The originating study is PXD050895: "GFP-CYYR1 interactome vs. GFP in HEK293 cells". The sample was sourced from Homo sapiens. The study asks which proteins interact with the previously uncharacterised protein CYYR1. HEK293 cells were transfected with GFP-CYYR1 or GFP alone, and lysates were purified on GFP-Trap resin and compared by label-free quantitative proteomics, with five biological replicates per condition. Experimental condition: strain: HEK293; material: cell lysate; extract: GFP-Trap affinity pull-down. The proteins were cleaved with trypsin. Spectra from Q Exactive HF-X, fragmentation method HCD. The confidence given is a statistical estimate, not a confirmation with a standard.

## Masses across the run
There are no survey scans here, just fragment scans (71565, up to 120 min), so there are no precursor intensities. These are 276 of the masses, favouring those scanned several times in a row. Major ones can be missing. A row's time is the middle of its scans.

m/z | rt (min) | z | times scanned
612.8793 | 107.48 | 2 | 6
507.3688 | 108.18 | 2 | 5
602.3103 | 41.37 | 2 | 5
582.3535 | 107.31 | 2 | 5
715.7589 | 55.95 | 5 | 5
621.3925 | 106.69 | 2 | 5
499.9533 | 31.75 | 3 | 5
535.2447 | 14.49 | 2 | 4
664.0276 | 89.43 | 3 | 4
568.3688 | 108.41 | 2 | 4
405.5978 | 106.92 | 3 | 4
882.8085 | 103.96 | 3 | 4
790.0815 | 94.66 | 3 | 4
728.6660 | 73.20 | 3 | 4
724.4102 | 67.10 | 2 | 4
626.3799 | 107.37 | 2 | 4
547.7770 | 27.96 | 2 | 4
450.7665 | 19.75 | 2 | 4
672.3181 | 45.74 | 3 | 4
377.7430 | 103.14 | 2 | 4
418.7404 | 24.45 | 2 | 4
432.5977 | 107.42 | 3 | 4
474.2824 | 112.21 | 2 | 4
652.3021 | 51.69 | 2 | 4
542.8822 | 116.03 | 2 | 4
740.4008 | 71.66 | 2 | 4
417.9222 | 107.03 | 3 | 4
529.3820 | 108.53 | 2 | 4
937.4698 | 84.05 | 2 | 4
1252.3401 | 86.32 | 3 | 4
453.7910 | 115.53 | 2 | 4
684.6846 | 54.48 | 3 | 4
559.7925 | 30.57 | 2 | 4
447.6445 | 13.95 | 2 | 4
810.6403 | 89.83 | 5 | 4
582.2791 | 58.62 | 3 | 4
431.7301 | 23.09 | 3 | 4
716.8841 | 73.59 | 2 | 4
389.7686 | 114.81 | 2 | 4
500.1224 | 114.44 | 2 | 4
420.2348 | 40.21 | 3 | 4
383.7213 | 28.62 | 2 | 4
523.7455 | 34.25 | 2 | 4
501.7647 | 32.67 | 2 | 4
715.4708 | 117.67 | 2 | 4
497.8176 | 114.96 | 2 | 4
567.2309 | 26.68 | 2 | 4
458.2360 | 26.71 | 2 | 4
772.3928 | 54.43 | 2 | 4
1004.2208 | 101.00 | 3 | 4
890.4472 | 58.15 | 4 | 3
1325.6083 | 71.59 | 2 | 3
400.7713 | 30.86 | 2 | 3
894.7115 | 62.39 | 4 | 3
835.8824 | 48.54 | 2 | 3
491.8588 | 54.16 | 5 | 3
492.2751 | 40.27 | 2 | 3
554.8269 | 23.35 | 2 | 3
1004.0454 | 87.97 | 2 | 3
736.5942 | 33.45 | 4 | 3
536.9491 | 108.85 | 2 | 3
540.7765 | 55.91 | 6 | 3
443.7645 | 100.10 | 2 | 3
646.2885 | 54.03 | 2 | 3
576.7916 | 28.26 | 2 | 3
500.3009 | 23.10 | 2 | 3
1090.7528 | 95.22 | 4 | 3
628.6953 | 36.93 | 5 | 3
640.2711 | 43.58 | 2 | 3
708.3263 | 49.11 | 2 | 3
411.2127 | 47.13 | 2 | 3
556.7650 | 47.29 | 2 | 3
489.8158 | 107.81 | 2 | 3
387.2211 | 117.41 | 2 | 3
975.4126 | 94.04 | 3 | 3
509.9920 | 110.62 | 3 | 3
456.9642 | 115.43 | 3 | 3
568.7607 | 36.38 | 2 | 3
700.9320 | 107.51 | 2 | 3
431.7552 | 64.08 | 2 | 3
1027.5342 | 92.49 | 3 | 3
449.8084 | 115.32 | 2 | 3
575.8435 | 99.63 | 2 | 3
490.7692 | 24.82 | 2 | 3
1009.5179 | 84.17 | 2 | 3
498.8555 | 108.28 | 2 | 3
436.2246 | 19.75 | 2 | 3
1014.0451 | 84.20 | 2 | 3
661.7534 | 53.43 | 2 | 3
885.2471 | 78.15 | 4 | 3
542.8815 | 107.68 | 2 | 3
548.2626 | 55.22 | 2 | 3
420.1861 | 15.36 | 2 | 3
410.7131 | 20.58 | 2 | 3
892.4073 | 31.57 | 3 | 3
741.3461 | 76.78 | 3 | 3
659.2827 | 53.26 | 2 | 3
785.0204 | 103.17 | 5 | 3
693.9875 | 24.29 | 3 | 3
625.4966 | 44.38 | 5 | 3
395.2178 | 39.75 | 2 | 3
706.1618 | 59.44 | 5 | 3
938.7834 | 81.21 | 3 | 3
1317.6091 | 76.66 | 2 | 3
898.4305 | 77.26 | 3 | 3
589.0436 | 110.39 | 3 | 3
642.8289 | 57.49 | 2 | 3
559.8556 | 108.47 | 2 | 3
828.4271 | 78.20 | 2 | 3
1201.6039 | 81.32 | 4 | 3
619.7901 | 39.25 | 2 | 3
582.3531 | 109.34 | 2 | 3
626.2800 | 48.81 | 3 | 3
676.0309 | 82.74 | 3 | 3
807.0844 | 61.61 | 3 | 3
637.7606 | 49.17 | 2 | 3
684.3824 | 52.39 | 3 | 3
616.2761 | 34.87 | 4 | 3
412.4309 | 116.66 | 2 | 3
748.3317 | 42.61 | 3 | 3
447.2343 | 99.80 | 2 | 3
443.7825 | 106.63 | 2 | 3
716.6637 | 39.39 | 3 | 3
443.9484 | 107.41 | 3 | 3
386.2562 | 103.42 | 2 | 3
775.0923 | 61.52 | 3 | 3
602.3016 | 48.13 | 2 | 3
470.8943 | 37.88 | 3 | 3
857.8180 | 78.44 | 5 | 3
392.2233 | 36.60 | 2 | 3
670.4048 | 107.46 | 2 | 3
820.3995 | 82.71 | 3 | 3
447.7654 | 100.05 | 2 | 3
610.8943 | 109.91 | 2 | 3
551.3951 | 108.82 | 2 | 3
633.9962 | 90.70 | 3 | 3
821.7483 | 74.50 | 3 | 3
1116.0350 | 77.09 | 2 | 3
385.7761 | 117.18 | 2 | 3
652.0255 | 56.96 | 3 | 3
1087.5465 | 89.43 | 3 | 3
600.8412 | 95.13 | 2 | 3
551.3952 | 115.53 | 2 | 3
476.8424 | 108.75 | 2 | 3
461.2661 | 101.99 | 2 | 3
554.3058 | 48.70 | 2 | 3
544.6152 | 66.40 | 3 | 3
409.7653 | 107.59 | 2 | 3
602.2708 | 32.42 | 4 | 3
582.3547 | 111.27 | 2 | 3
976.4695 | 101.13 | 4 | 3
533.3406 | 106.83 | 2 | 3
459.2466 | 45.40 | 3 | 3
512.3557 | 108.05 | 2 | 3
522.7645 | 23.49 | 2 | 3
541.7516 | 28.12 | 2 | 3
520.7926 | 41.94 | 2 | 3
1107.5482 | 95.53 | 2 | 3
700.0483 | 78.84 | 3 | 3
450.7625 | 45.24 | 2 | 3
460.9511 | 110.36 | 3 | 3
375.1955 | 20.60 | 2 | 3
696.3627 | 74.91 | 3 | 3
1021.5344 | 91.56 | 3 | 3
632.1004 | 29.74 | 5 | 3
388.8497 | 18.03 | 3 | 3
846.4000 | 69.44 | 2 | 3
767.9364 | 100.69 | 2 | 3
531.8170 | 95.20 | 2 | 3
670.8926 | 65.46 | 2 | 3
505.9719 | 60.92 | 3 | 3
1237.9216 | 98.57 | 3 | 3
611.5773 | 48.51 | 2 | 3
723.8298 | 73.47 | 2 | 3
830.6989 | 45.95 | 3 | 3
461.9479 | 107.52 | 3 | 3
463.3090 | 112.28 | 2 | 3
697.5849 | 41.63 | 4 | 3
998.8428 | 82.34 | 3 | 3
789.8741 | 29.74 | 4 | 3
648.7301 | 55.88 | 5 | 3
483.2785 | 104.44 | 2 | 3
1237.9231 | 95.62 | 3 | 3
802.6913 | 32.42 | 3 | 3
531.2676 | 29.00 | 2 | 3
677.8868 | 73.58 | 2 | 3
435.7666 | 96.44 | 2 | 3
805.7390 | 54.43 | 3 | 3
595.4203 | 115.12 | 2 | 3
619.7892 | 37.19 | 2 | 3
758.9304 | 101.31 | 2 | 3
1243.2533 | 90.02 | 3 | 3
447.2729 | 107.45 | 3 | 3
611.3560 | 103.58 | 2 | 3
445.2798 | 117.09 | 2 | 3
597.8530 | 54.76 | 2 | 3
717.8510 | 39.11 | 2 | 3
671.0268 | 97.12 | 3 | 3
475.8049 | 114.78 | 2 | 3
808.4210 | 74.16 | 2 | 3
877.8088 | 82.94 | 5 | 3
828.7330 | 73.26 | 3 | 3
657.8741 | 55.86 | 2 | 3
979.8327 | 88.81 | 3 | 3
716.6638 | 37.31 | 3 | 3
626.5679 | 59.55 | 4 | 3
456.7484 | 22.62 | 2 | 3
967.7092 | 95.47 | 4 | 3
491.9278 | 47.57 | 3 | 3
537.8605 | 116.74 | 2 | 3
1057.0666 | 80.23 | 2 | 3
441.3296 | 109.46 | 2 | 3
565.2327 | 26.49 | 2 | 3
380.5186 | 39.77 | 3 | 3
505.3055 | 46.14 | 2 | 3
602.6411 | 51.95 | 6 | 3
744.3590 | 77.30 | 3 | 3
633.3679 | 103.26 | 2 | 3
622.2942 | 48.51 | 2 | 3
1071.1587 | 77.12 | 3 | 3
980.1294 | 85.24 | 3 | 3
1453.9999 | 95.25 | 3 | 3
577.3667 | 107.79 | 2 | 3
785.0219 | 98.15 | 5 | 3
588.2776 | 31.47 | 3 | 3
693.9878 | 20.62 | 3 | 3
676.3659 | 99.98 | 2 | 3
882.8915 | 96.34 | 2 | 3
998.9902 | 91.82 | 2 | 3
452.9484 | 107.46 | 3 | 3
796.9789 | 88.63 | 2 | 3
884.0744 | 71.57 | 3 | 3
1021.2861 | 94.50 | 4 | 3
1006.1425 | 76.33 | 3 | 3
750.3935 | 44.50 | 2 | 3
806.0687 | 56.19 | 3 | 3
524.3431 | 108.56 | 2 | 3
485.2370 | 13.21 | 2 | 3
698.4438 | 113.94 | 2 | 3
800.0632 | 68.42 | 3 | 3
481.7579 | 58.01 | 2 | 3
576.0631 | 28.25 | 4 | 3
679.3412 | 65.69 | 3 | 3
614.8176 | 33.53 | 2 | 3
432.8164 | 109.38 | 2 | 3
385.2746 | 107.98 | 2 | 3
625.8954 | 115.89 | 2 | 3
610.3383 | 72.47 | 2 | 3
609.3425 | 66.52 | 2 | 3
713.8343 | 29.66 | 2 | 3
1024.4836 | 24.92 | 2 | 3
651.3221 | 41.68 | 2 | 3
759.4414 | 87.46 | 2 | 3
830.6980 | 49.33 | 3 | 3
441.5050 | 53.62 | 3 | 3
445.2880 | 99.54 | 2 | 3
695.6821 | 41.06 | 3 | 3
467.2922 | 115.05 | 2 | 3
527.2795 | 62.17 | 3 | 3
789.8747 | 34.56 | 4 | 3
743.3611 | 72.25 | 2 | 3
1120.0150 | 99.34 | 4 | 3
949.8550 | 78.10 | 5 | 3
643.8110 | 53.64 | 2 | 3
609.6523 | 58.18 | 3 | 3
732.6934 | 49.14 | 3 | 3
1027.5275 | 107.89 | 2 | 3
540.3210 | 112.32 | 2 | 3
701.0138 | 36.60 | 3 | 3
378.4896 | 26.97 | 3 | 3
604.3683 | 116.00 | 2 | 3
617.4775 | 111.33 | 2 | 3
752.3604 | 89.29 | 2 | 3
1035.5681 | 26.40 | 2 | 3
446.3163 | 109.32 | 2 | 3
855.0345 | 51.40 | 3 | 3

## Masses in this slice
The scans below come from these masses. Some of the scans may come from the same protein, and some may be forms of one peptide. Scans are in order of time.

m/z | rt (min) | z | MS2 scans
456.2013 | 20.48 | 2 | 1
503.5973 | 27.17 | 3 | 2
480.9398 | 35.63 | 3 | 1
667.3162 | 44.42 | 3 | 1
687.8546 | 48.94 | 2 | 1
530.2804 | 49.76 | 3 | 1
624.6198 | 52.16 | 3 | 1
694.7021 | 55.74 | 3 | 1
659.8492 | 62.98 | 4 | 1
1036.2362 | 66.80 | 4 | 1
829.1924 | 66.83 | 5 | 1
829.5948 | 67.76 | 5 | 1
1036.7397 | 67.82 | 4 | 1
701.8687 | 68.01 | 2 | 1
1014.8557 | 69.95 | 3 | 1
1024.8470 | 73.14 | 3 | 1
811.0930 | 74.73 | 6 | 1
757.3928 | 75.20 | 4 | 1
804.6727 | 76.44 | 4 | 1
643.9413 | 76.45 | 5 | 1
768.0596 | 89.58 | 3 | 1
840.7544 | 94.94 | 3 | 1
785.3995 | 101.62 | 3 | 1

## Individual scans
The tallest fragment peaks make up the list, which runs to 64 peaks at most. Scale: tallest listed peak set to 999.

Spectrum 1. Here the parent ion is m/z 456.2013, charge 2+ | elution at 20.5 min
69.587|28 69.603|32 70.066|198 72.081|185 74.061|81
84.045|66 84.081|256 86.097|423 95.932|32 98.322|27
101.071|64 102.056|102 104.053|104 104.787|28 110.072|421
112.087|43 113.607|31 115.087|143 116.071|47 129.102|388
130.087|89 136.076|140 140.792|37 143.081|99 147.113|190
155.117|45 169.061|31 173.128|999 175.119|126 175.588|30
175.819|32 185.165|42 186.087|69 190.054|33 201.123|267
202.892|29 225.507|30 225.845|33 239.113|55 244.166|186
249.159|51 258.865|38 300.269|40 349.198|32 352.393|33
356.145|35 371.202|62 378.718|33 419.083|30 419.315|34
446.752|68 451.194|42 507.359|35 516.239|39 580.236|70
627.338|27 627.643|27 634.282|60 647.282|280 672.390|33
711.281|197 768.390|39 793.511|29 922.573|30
Peptide candidates:
  TVMEEM(+15.99)R (confidence 0.95)
Peak labels:
mz,ion
175.119,y1
451.194,y3
580.236,y4
711.281,y5
356.145,y5(2+)
201.123,b2
516.239,y4-CH4SO
647.282,y5-CH4SO
74.061,a1
173.128,a2
72.081,V immonium
84.045,E-H2O immonium
102.056,E immonium
104.053,M immonium
112.087,R-NH3 immonium

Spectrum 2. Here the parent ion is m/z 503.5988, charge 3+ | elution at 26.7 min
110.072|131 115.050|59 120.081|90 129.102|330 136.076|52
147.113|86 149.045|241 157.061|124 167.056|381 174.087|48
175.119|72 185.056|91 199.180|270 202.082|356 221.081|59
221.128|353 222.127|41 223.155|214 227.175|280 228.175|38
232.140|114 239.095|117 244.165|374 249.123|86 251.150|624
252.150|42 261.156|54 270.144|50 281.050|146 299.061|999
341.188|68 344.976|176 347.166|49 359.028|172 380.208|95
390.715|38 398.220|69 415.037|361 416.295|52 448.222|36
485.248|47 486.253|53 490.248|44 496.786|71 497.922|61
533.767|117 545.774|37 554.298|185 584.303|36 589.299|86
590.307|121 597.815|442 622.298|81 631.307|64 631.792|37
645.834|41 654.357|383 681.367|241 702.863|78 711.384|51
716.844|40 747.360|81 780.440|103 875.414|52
Peptide candidates:
  SNLSDRYQELRK (confidence 0.99)
Peak labels:
mz,ion
147.113,y1
416.295,y3
496.786,y7(2+)
554.298,y8(2+)
597.815,y9(2+)
654.357,y10(2+)
711.384,y11(2+)
202.082,b2
129.102,y1-H2O
589.299,y9-NH3(2+)
702.863,y11-NH3(2+)
185.056,b2-NH3
174.087,a2
497.922,precursor-NH3(3+)
136.076,Y immonium

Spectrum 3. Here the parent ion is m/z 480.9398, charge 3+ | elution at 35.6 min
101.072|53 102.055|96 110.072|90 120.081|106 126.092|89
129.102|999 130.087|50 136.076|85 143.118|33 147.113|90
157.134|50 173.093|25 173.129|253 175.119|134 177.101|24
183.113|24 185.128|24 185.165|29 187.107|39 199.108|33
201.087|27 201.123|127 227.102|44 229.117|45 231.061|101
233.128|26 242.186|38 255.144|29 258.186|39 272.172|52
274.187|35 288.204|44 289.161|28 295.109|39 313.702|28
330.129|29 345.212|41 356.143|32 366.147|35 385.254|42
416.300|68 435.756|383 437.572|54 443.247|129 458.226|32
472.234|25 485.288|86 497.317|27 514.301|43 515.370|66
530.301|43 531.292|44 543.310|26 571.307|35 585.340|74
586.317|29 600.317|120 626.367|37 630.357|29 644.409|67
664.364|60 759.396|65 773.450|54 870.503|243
Peptide candidates:
  LKDDVPEEVKLR (confidence 0.99)
Peak labels:
mz,ion
175.119,y1
288.204,y2
416.300,y3
515.370,y4
258.186,y4(2+)
644.409,y5
773.450,y6
870.503,y7
435.756,y7(2+)
485.288,y8(2+)
600.317,y10(2+)
664.364,y11(2+)
443.247,y11(3+)
242.186,b2
472.234,b4
571.307,b5
313.702,y5-H2O(2+)
543.310,a5
330.129,internal-DDV
356.143,internal-PEE
458.226,internal-KDDV
102.055,E immonium

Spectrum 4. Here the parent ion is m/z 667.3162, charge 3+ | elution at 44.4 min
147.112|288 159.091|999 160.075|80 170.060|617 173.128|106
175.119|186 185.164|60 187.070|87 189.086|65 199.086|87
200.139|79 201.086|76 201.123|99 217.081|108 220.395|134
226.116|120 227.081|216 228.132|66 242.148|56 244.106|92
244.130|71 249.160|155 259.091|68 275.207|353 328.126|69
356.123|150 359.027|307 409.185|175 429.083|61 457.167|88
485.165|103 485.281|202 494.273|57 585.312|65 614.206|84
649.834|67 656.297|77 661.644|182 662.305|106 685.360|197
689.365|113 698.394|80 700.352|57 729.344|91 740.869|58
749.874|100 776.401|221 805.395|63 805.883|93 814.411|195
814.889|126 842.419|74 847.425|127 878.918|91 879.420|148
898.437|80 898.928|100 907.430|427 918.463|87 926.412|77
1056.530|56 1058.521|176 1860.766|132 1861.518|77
Peptide candidates:
  WGEEEAELNKNFYDKK (confidence 0.99)
Peak labels:
mz,ion
147.112,y1
275.207,y2
700.352,y5
814.411,y6
1056.530,y8
585.312,y9(2+)
649.834,y10(2+)
685.360,y11(2+)
749.874,y12(2+)
878.918,y14(2+)
907.430,y15(2+)
244.106,b2
740.869,y12-H2O(2+)
805.395,y13-H2O(2+)
805.883,y13-NH3(2+)
898.437,y15-H2O(2+)
898.928,y15-NH3(2+)
661.644,precursor-NH3(3+)
159.091,W immonium
879.420,y14(2+) iso1

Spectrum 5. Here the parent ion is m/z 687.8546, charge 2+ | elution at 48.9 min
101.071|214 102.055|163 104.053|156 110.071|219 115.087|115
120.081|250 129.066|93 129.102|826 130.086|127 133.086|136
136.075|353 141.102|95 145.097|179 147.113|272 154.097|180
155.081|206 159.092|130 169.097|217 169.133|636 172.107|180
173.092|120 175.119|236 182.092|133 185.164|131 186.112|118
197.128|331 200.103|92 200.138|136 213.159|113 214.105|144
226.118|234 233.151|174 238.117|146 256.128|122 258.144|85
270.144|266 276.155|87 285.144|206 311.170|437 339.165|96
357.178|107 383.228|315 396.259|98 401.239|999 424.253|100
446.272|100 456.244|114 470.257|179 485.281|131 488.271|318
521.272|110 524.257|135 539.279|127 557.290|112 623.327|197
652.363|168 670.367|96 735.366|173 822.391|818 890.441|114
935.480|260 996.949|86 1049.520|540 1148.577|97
Peptide candidates:
  GAPVNISSSDLTGR via the M+1 peak (confidence 0.90)
Peak labels:
mz,ion
175.119,y1
446.272,y4
735.366,y7
822.391,y8
935.480,y9
1049.520,y10
1148.577,y11
623.327,y12(2+)
129.066,b2
226.118,b3
101.071,a2
311.170,internal-PVN
424.253,internal-PVNI

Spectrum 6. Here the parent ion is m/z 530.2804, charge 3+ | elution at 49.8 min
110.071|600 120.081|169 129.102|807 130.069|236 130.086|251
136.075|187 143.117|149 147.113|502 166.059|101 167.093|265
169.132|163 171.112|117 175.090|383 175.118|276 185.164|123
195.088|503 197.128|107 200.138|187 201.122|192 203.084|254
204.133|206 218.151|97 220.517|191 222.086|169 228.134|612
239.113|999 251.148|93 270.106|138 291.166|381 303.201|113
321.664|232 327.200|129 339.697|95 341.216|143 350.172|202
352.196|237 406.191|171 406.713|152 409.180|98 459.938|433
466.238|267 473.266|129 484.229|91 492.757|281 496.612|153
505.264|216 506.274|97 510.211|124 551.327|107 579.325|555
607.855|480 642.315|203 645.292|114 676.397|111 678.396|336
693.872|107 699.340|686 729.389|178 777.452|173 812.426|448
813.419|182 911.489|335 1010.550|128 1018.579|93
Peptide candidates:
  MAGDPVANVRFNVAK (confidence 0.90)
Peak labels:
mz,ion
147.113,y1
218.151,y2
1018.579,y9
607.855,y11(2+)
693.872,y13(2+)
729.389,y14(2+)
203.084,b2
129.102,y1-H2O
130.086,y1-NH3
200.138,y2-H2O
201.122,y2-NH3
175.090,a2
120.081,F immonium

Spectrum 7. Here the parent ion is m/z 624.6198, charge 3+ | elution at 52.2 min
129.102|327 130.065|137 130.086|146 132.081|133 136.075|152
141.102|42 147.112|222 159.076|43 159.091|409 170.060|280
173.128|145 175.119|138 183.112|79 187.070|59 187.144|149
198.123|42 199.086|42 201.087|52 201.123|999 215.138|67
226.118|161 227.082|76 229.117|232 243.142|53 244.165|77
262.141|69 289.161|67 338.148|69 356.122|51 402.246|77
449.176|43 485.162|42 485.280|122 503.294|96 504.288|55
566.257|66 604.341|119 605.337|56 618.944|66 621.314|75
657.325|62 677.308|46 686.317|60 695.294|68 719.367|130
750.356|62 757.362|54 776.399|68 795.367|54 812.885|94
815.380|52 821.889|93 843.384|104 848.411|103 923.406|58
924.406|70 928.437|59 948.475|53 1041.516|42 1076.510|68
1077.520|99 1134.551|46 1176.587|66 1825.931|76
Against scan 4, this peptide measures about 128.09 Da lighter. Shared peaks include scan 4's y1. Shifted by that mass, divided by the ion's charge: that scan's y6 to 686.317 (y5 here), y8 to 928.437 (y7 here), y11(2+) to 621.314 (y10(2+) here), y15(2+) to 843.384 (y14(2+) here).
Peptide candidates:
  WGEEEAELNKNFYDK (confidence 0.99)
Peak labels:
mz,ion
147.112,y1
262.141,y2
686.317,y5
928.437,y7
1041.516,y8
621.314,y10(2+)
750.356,y12(2+)
843.384,y14(2+)
129.102,y1-H2O
130.086,y1-NH3
677.308,y11-NH3(2+)
618.944,precursor-NH3(3+)
136.075,Y immonium
159.091,W immonium

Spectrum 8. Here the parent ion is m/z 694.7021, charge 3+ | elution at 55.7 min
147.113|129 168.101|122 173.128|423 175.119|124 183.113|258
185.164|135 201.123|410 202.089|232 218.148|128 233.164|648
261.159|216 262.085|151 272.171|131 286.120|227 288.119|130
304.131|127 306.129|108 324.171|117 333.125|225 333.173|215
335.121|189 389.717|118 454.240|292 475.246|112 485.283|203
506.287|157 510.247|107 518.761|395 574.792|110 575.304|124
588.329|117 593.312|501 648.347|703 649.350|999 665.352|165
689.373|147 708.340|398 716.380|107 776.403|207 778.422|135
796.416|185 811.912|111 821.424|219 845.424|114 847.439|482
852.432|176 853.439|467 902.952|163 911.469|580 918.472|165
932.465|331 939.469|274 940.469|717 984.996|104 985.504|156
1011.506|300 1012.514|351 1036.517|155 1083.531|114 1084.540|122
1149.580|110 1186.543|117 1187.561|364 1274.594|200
Peptide candidates:
  LFQASRPSFNLLDSPHPR (confidence 0.99)
Peak labels:
mz,ion
175.119,y1
272.171,y2
506.287,y4
593.312,y5
708.340,y6
821.424,y7
847.439,y15(2+)
911.469,y16(2+)
984.996,y17(2+)
261.159,b2
574.792,b10(2+)
575.304,y5-H2O
902.952,y16-NH3(2+)
233.164,a2
985.504,y17(2+) iso1

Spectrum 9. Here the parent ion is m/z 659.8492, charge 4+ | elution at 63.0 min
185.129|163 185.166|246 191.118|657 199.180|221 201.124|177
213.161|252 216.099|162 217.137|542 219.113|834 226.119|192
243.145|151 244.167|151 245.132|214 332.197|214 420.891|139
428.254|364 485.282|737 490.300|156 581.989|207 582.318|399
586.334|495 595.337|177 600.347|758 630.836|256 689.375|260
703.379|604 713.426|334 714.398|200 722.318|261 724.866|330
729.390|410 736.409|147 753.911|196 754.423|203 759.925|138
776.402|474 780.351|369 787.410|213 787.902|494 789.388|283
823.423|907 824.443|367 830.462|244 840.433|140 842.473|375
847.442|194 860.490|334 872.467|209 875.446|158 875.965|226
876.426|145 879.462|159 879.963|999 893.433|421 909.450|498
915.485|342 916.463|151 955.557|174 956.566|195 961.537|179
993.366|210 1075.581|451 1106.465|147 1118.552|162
Peptide candidates:
  AVEHLDDLPGALSELSDLHAHKLR (confidence 0.90)
Peak labels:
mz,ion
595.337,y10(2+)
703.379,y12(2+)
759.925,y13(2+)
872.467,y16(2+)
581.989,y16(3+)
219.113,b4(2+)
780.351,b7
893.433,b8
1118.552,b11
586.334,y10-H2O(2+)
879.462,precursor(3+)
Probably co-isolated: FALACNASDKIIEPIQSR (3+, m/z 659.34): b3 332.197, y5 600.347, y6 729.390, y7 842.473, y8 955.557

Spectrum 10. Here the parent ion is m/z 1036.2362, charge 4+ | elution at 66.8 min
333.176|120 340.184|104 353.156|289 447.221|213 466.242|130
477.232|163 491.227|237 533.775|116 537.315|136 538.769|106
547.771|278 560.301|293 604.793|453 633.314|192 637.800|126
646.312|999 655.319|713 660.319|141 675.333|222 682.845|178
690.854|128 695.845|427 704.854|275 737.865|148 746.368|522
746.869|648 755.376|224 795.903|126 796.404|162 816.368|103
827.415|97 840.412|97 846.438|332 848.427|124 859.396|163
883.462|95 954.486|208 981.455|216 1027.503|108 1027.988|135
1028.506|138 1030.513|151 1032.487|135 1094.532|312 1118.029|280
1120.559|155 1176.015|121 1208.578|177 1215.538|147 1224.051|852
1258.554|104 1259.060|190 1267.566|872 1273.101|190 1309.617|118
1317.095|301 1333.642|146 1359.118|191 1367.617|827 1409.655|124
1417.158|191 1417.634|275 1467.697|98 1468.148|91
Peptide candidates:
  TNHIGHTGYLNTVTVSPDGSLCASGGKD(-18.01)GQAM(+15.99)LWDLNEGK (confidence 0.10)
  TNHIGHTGYLNTVTVSPDGSLCAS(-18.01)GGKDGQAM(+15.99)LWDLNEGK (confidence 0.10)
  TNHIGHTGYLNTVTVSPDGS(-18.01)LCASGGKDGQAM(+15.99)LWDLNEGK (confidence 0.10)
  TNHIGHTGYLNTVTVSPD(-18.01)GSLCASGGKDGQAM(+15.99)LWDLNEGK (confidence 0.05)
Same sequence; the site is what is uncertain.
Peak labels, taking the likeliest candidate:
mz,ion
333.176,y3
447.221,y4
560.301,y5
675.333,y6
1118.029,y22(2+)
1224.051,y24(2+)
816.368,y24(3+)
1267.566,y25(2+)
1317.095,y26(2+)
1367.617,y27(2+)
1417.158,y28(2+)
1467.697,y29(2+)
353.156,b3
466.242,b4
660.319,b6
981.455,b9
491.227,b9(2+)
1094.532,b10
547.771,b10(2+)
1208.578,b11
604.793,b11(2+)
1309.617,b12
655.319,b12(2+)
704.854,b13(2+)
755.376,b14(2+)
848.427,b16(2+)
1215.538,y24-NH3(2+)
1258.554,y25-H2O(2+)
1259.060,y25-NH3(2+)
1359.118,y27-NH3(2+)
538.769,b10-H2O(2+)
646.312,b12-H2O(2+)
695.845,b13-H2O(2+)
746.368,b14-H2O(2+)
746.869,b14-NH3(2+)
795.903,b15-H2O(2+)
796.404,b15-NH3(2+)

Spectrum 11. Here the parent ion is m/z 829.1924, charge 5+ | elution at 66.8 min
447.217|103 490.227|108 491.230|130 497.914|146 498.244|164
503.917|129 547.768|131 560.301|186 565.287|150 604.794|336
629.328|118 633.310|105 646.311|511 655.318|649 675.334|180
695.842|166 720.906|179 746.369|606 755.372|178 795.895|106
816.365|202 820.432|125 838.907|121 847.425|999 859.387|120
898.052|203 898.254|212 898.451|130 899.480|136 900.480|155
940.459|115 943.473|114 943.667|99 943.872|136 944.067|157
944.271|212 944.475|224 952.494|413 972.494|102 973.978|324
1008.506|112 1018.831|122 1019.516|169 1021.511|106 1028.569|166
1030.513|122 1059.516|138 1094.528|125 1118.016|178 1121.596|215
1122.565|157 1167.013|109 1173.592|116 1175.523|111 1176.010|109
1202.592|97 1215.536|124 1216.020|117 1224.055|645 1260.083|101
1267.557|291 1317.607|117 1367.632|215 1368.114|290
Peptide candidates:
  TNHIGHTGYLNTVTVSPDGSLCASGGKD(-18.01)GQAM(+15.99)LWDLNEGK (confidence 0.10)
  TNHIGHTGYLNTVTVSPDGSLCAS(-18.01)GGKDGQAM(+15.99)LWDLNEGK (confidence 0.10)
  TNHIGHTGYLNTVTVSPDGS(-18.01)LCASGGKDGQAM(+15.99)LWDLNEGK (confidence 0.05)
  TNHIGHTGYLNTVTVSPD(-18.01)GSLCASGGKDGQAM(+15.99)LWDLNEGK (confidence 0.05)
Same sequence; the site is what is uncertain.
Peak labels, taking the likeliest candidate:
mz,ion
447.217,y4
560.301,y5
675.334,y6
1118.016,y22(2+)
1175.523,y23(2+)
1224.055,y24(2+)
816.365,y24(3+)
1267.557,y25(2+)
1367.632,y27(2+)
491.230,b9(2+)
1094.528,b10
547.768,b10(2+)
604.794,b11(2+)
655.318,b12(2+)
755.372,b14(2+)
503.917,b14(3+)
1167.013,y23-NH3(2+)
1215.536,y24-NH3(2+)
646.311,b12-H2O(2+)
695.842,b13-H2O(2+)
746.369,b14-H2O(2+)
795.895,b15-H2O(2+)
973.978,b19-H2O(2+)

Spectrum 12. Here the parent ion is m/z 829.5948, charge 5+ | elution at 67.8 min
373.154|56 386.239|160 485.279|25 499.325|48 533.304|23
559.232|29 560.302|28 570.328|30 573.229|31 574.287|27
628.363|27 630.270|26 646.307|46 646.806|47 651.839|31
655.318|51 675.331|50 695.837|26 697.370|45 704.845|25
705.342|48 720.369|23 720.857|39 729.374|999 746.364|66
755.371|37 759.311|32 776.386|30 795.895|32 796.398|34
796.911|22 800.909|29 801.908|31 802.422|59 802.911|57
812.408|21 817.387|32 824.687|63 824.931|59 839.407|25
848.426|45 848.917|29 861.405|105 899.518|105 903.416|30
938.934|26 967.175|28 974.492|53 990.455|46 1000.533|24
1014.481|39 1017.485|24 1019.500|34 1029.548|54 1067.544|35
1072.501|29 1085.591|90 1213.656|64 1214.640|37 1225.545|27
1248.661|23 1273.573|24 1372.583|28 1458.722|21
Peptide candidates:
  TNHIGHTGYLNTVTVSPDGSLCASGGKDGQAMLWDLNEGK (confidence 0.90)
Peak labels:
mz,ion
560.302,y5
675.331,y6
861.405,y7
974.492,y8
903.416,y17(2+)
938.934,y18(2+)
990.455,y19(2+)
1017.485,y30(3+)
655.318,b12(2+)
704.845,b13(2+)
755.371,b14(2+)
848.426,b16(2+)
646.307,b12-H2O(2+)
646.806,b12-NH3(2+)
695.837,b13-H2O(2+)
746.364,b14-H2O(2+)
795.895,b15-H2O(2+)
796.398,b15-NH3(2+)
839.407,b16-H2O(2+)
573.229,internal-PDGSLC

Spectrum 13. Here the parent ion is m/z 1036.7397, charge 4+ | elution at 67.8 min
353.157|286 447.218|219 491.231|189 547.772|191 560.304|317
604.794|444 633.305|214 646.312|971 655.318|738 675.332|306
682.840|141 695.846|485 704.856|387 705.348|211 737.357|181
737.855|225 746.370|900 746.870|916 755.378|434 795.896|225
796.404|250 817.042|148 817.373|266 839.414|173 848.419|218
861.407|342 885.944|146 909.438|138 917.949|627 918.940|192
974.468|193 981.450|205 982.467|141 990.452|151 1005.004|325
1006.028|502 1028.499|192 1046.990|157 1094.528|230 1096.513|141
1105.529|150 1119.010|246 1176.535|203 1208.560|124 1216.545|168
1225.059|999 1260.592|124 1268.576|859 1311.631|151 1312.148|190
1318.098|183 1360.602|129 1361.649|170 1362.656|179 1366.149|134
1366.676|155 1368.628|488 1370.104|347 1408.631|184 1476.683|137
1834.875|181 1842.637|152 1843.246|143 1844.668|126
Same neutral mass as scan 12, in a different charge state and at about the same time. Shared peaks include scan 12's b12(2+), b13(2+), b14(2+), b16(2+), y5, y6, y7 and y19(2+).
Peptide candidates:
  TNHIGHTGYLNTVTVSPDGSLCASGGKDGQAMLWDLNEGK (confidence 0.99)
Peak labels:
mz,ion
447.218,y4
560.304,y5
675.332,y6
861.407,y7
1105.529,y9
1361.649,y12
1476.683,y13
990.452,y19(2+)
1046.990,y20(2+)
1119.010,y22(2+)
1176.535,y23(2+)
1225.059,y24(2+)
817.042,y24(3+)
1268.576,y25(2+)
1318.098,y26(2+)
1368.628,y27(2+)
353.157,b3
981.450,b9
491.231,b9(2+)
1094.528,b10
547.772,b10(2+)
604.794,b11(2+)
655.318,b12(2+)
704.856,b13(2+)
755.378,b14(2+)
848.419,b16(2+)
1216.545,y24-NH3(2+)
646.312,b12-H2O(2+)
695.846,b13-H2O(2+)
746.370,b14-H2O(2+)
746.870,b14-NH3(2+)
795.896,b15-H2O(2+)
796.404,b15-NH3(2+)
839.414,b16-H2O(2+)
974.468,b19-NH3(2+)
817.373,y24(3+) iso1
1362.656,y12 iso1

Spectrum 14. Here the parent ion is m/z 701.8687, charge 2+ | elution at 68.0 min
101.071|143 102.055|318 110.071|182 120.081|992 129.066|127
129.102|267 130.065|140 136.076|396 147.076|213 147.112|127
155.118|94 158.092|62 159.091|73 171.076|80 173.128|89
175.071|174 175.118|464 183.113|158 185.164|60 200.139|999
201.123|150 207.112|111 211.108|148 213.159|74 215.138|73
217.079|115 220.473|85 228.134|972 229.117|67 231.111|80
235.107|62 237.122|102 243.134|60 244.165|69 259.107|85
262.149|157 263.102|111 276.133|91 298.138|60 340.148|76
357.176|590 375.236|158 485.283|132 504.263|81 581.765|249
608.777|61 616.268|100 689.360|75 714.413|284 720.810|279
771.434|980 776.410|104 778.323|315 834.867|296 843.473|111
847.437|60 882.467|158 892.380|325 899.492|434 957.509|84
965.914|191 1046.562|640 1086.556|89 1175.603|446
Peptide candidates:
  NLEFQGPLEISR (confidence 0.99)
Peak labels:
mz,ion
175.118,y1
262.149,y2
375.236,y3
714.413,y6
771.434,y7
899.492,y8
1046.562,y9
1175.603,y10
228.134,b2
357.176,b3
158.092,y1-NH3
882.467,y8-NH3
211.108,b2-NH3
340.148,b3-NH3
200.139,a2
173.128,internal-IS-CO
183.113,internal-IS-H2O
201.123,internal-IS
215.138,internal-LE-CO
243.134,internal-LE
276.133,internal-FQ
101.071,Q immonium
102.055,E immonium
120.081,F immonium

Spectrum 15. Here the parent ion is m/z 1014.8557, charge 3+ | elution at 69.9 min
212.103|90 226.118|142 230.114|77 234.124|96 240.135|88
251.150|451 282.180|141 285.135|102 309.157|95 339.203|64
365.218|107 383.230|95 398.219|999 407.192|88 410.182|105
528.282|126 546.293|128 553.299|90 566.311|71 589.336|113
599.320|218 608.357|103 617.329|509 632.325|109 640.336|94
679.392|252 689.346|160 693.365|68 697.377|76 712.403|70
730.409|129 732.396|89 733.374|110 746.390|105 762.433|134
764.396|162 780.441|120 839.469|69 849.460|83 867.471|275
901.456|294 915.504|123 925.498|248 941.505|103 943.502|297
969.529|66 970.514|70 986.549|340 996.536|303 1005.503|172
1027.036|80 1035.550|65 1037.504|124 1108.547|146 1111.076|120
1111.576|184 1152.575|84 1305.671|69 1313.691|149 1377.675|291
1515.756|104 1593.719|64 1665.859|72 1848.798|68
Peptide candidates:
  GTLKGHNGWVTQIATTPQFPDM(+15.99)ILSASR (confidence 0.60)
Peak labels:
mz,ion
1005.503,y9
1152.575,y10
1377.675,y12
689.346,y12(2+)
640.336,b12(2+)
732.396,b14(2+)
1665.859,b16
941.505,y9-CH4SO
1313.691,y12-CH4SO
383.230,b4-NH3

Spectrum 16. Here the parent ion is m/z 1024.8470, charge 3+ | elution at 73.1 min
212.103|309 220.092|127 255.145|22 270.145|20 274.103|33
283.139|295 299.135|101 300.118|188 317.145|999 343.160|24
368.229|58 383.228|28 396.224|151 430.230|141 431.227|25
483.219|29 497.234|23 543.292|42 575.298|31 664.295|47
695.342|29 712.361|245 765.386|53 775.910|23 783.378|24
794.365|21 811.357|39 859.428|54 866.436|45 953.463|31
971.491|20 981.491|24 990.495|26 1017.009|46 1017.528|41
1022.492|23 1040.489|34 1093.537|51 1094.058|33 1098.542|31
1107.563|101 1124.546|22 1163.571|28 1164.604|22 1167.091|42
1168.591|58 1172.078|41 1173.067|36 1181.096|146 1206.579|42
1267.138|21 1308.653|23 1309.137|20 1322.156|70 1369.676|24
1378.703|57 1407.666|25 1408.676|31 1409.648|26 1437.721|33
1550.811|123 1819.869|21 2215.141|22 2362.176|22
Peptide candidates:
  DGTLGALHTSSKPTALPSASSAYFPGQLPNS (confidence 0.99)
Peak labels:
mz,ion
220.092,y2
317.145,y3
430.230,y4
712.361,y7
859.428,y8
1022.492,y9
1093.537,y10
1017.009,y20(2+)
274.103,b3
765.386,b8
866.436,b9
953.463,b10
1040.489,b11
1168.591,b12
1437.721,b15
1550.811,b16
775.910,b16(2+)
990.495,b21(2+)
1107.563,b23(2+)
1181.096,b24(2+)
1322.156,b27(2+)
1378.703,b28(2+)
299.135,y3-H2O
300.118,y3-NH3
695.342,y7-NH3
1407.666,y14-H2O
497.234,b6-H2O
981.491,b21-H2O(2+)
1098.542,b23-H2O(2+)
1172.078,b24-H2O(2+)
1369.676,b28-H2O(2+)
212.103,internal-PN
270.145,internal-PTA
283.139,internal-PGQ
343.160,internal-PSAS
383.228,internal-PTAL
396.224,internal-PGQL
1408.676,y14-H2O iso1

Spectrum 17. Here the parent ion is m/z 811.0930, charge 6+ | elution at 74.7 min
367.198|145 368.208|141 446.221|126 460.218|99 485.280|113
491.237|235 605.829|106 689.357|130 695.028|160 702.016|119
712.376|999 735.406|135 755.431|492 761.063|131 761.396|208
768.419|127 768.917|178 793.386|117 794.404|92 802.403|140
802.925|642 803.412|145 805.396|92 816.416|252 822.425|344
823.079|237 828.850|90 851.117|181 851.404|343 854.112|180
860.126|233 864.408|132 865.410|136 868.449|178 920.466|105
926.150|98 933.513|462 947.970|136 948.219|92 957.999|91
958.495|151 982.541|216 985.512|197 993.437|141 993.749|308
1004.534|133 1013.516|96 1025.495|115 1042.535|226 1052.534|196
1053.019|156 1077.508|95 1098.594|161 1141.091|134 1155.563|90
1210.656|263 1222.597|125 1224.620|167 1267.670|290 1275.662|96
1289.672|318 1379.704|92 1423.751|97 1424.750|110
Peptide candidates: unknown

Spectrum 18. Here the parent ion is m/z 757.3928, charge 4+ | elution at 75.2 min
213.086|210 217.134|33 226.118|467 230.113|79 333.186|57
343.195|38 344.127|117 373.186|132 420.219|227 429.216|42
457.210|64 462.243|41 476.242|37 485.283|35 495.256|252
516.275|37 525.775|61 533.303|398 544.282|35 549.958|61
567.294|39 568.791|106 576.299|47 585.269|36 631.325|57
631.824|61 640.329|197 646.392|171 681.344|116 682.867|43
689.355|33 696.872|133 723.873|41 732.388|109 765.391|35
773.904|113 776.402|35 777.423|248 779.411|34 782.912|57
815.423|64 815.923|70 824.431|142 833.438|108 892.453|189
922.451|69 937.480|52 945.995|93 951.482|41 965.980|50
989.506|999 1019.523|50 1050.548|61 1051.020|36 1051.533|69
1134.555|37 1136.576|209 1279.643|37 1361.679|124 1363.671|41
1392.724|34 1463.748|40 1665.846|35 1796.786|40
Peptide candidates:
  GTLKGHNGWVTQIATTPQFPDMILSASR (confidence 0.99)
Peak labels:
mz,ion
333.186,y3
420.219,y4
533.303,y5
646.392,y6
777.423,y7
892.453,y8
989.506,y9
495.256,y9(2+)
1136.576,y10
568.791,y10(2+)
1361.679,y12
681.344,y12(2+)
765.391,b8
951.482,b9
476.242,b9(2+)
1050.548,b10
525.775,b10(2+)
576.299,b11(2+)
1279.643,b12
640.329,b12(2+)
1392.724,b13
696.872,b13(2+)
732.388,b14(2+)
782.912,b15(2+)
1665.846,b16
833.438,b16(2+)
945.995,b18(2+)
1019.523,b19(2+)
516.275,y5-NH3
1134.555,b11-NH3
567.294,b11-H2O(2+)
631.325,b12-H2O(2+)
631.824,b12-NH3(2+)
723.873,b14-NH3(2+)
773.904,b15-H2O(2+)
824.431,b16-H2O(2+)
937.480,b18-NH3(2+)
213.086,internal-PD
226.118,internal-PQ
230.113,internal-TQ
343.195,internal-TQI
344.127,internal-PDM
373.186,internal-PQF
457.210,internal-PDMI
585.269,internal-PQFPD

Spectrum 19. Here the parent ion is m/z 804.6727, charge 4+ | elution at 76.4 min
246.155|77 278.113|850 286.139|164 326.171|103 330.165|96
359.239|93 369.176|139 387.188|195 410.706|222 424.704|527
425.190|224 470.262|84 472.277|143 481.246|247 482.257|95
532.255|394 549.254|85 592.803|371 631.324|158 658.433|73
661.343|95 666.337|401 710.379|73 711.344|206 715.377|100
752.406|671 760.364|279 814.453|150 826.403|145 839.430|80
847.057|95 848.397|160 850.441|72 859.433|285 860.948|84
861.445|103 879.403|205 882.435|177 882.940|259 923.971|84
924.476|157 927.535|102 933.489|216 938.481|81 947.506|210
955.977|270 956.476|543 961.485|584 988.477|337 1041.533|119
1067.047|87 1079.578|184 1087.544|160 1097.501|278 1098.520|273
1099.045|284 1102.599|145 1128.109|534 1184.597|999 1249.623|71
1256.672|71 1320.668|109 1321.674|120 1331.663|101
Peptide candidates:
  APRGEEAHLPPVSDLTVEFDKLNLQNIGR (confidence 0.90)
Peak labels:
mz,ion
814.453,y7
927.535,y8
1079.578,y19(2+)
1128.109,y20(2+)
752.406,y20(3+)
711.344,b7
848.397,b8
424.704,b8(2+)
961.485,b9
481.246,b9(2+)
839.430,b23(3+)
715.377,y12-NH3(2+)
933.489,a9
330.165,internal-DLT

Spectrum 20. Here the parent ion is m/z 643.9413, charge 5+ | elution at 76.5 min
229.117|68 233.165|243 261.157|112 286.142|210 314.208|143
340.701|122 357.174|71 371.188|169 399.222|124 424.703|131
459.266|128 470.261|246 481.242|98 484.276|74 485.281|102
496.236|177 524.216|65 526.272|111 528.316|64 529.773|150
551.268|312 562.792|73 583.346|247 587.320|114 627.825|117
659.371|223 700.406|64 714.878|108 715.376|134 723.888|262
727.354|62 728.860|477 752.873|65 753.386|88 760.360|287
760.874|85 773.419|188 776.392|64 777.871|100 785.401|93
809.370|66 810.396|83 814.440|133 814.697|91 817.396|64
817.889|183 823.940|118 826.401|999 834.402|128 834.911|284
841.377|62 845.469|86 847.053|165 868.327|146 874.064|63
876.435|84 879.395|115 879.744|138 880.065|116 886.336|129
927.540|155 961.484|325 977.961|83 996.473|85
The same neutral mass as scan 19, at another charge and at about the same time. Recurring here: scan 19's b8(2+), b9, b9(2+), y7 and y8.
Peptide candidates:
  APRGEEAHLPPVSDLTVEFDKLNLQNIGR (confidence 0.99)
Peak labels:
mz,ion
459.266,y4
587.320,y5
700.406,y6
814.440,y7
927.540,y8
528.316,y9(2+)
659.371,y11(2+)
723.888,y12(2+)
773.419,y13(2+)
823.940,y14(2+)
424.703,b8(2+)
961.484,b9
481.242,b9(2+)
529.773,b10(2+)
627.825,b12(2+)
728.860,b14(2+)
785.401,b15(2+)
399.222,y7-NH3(2+)
714.878,y12-H2O(2+)
715.376,y12-NH3(2+)
776.392,b15-H2O(2+)
314.208,internal-LTV
496.236,internal-PPVSD
Probably co-isolated: AIVDALPPPCESACTVPTDVDKWFHHQKN (5+, m/z 644.51): y2 261.157, b5 470.261, y4 526.272, b6 583.346, y6 810.396, y7 996.473

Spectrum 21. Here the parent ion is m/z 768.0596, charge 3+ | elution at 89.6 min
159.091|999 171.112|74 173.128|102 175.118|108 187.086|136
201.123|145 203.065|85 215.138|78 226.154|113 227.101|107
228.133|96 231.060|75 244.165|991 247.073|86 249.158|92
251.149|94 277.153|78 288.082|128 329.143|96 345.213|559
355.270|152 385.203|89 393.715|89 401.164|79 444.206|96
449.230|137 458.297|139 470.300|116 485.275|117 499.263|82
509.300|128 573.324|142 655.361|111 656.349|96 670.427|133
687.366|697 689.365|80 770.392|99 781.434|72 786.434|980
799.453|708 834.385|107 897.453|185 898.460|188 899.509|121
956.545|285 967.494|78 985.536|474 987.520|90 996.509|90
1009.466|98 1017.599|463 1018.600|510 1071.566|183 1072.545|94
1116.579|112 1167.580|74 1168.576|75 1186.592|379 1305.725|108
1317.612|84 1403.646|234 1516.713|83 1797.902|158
Peptide candidates:
  KLIDSLEWMDDGLVNDITPK (confidence 0.99)
Peak labels:
mz,ion
244.165,y2
345.213,y3
458.297,y4
573.324,y5
687.366,y6
786.434,y7
899.509,y8
956.545,y9
1071.566,y10
1186.592,y11
355.270,b3
470.300,b4
799.453,b7
985.536,b8
1116.579,b9
1403.646,b12
226.154,y2-H2O
385.203,y7-NH3(2+)
1168.576,y11-H2O
171.112,internal-GL
173.128,internal-SL-CO
201.123,internal-SL
203.065,internal-DS
215.138,internal-IT
231.060,internal-DD
247.073,internal-MD
288.082,internal-DDG
329.143,internal-VND
401.164,internal-DDGL
444.206,internal-NDIT
159.091,W immonium

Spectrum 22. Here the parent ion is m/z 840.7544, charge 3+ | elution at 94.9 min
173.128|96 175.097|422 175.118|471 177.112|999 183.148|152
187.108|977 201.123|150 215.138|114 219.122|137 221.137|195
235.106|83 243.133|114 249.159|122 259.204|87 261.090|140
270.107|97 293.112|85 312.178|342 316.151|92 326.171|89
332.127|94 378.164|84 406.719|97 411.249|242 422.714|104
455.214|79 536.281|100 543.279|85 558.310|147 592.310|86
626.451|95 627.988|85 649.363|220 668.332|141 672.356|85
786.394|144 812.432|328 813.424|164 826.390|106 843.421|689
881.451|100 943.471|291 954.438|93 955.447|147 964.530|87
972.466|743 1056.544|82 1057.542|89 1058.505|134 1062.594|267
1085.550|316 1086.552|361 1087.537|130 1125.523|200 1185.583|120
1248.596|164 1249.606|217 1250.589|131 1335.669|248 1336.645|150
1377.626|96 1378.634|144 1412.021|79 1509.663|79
Peptide candidates:
  HGLEVIYMIEPIDEYCVQQLK (confidence 0.90)
Peak labels:
mz,ion
881.451,y7
1125.523,y9
1335.669,y11
668.332,y11(2+)
536.281,b5
649.363,b6
812.432,b7
406.719,b7(2+)
943.471,b8
1056.544,b9
1185.583,b10
1058.505,b18-NH3(2+)
1057.542,b9 iso1

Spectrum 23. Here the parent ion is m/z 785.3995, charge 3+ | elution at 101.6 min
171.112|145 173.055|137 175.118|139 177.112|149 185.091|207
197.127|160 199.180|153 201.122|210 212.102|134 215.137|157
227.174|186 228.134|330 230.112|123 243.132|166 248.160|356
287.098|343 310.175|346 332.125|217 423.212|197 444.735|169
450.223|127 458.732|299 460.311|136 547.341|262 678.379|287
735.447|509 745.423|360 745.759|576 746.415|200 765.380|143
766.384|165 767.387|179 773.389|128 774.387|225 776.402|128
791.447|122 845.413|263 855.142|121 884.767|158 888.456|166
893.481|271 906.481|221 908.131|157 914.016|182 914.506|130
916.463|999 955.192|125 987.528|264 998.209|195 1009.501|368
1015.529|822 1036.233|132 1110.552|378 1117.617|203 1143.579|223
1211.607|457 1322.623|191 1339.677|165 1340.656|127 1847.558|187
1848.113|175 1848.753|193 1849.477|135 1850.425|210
Peptide candidates:
  GGLDRFQAAVQTTCDLMSLVTK (confidence 0.99)
Peak labels:
mz,ion
248.160,y2
460.311,y4
547.341,y5
678.379,y6
906.481,y8
1009.501,y9
1110.552,y10
1211.607,y11
1339.677,y12
766.384,y21(3+)
228.134,b3
774.387,b7
845.413,b8
423.212,b8(2+)
916.463,b9
458.732,b9(2+)
1015.529,b10
1143.579,b11
1322.623,y12-NH3
450.223,b9-NH3(2+)
987.528,a10
171.112,internal-GL
201.122,internal-SL
212.102,internal-QT-H2O
230.112,internal-QT
332.125,internal-CDL

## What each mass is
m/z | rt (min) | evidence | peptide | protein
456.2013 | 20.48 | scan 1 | TVMEEM(+15.99)R | CARS1
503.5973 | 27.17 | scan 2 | SNLSDRYQELRK | VPS37C
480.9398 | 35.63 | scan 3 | LKDDVPEEVKLR | CDK5RAP1
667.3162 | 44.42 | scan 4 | WGEEEAELNKNFYDKK | CARS1
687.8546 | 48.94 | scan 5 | GAPVNISSSDLTGR via the M+1 peak | CSNK1D
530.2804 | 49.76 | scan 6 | MAGDPVANVRFNVAK | PPP2R1A
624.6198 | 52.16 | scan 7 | WGEEEAELNKNFYDK | CARS1
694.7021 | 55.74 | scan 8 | LFQASRPSFNLLDSPHPR | PHKA1
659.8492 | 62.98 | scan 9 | AVEHLDDLPGALSELSDLHAHKLR | HBA of Bos taurus (or a close relative), a contaminant
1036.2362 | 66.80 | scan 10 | TNHIGHTGYLNTVTVSPDGSLCASGGKD(-18.01)GQAM(+15.99)LWDLNEGK (only a guess) | RACK1, if the peptide is right
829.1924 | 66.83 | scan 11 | TNHIGHTGYLNTVTVSPDGSLCASGGKD(-18.01)GQAM(+15.99)LWDLNEGK (only a guess) | RACK1, if the peptide is right
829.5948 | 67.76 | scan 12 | TNHIGHTGYLNTVTVSPDGSLCASGGKDGQAMLWDLNEGK | RACK1
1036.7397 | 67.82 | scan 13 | TNHIGHTGYLNTVTVSPDGSLCASGGKDGQAMLWDLNEGK | RACK1
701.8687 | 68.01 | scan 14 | NLEFQGPLEISR | VPS37C
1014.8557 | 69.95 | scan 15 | GTLKGHNGWVTQIATTPQFPDM(+15.99)ILSASR (uncertain) | RACK1, if the peptide is right
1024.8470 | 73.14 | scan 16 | DGTLGALHTSSKPTALPSASSAYFPGQLPNS | SASS6
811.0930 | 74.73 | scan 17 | unknown | -
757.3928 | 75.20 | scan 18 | GTLKGHNGWVTQIATTPQFPDMILSASR | RACK1
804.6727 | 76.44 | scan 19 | APRGEEAHLPPVSDLTVEFDKLNLQNIGR | ANKLE2
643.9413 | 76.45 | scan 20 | APRGEEAHLPPVSDLTVEFDKLNLQNIGR | ANKLE2
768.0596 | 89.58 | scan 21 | KLIDSLEWMDDGLVNDITPK | FAR1
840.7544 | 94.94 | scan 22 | HGLEVIYMIEPIDEYCVQQLK | HSP90AA1
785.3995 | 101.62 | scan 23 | GGLDRFQAAVQTTCDLMSLVTK | PHKA1

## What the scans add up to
- Scans 1, 4 and 7: 3 peptides of Cysteine--tRNA ligase, cytoplasmic (CARS1, P49589). These scans cover residues 483-498 and 513-519 of its 748 residues.
- Scans 2 and 14: 2 peptides of Vacuolar protein sorting-associated protein 37C (VPS37C, A5D8V6). These scans cover residues 53-76 of its 355 residues.
- Scans 8 and 23: 2 peptides of Phosphorylase b kinase regulatory subunit alpha, skeletal muscle isoform (PHKA1, P46020). These scans cover residues 684-705 and 722-739 of its 1223 residues.
- Scans 12, 13 and 18: 2 peptides of Small ribosomal subunit protein RACK1 (RACK1, P63244). These scans cover residues 9-36 and 186-225 of its 317 residues. Scans 10, 11 and 15 may belong here too.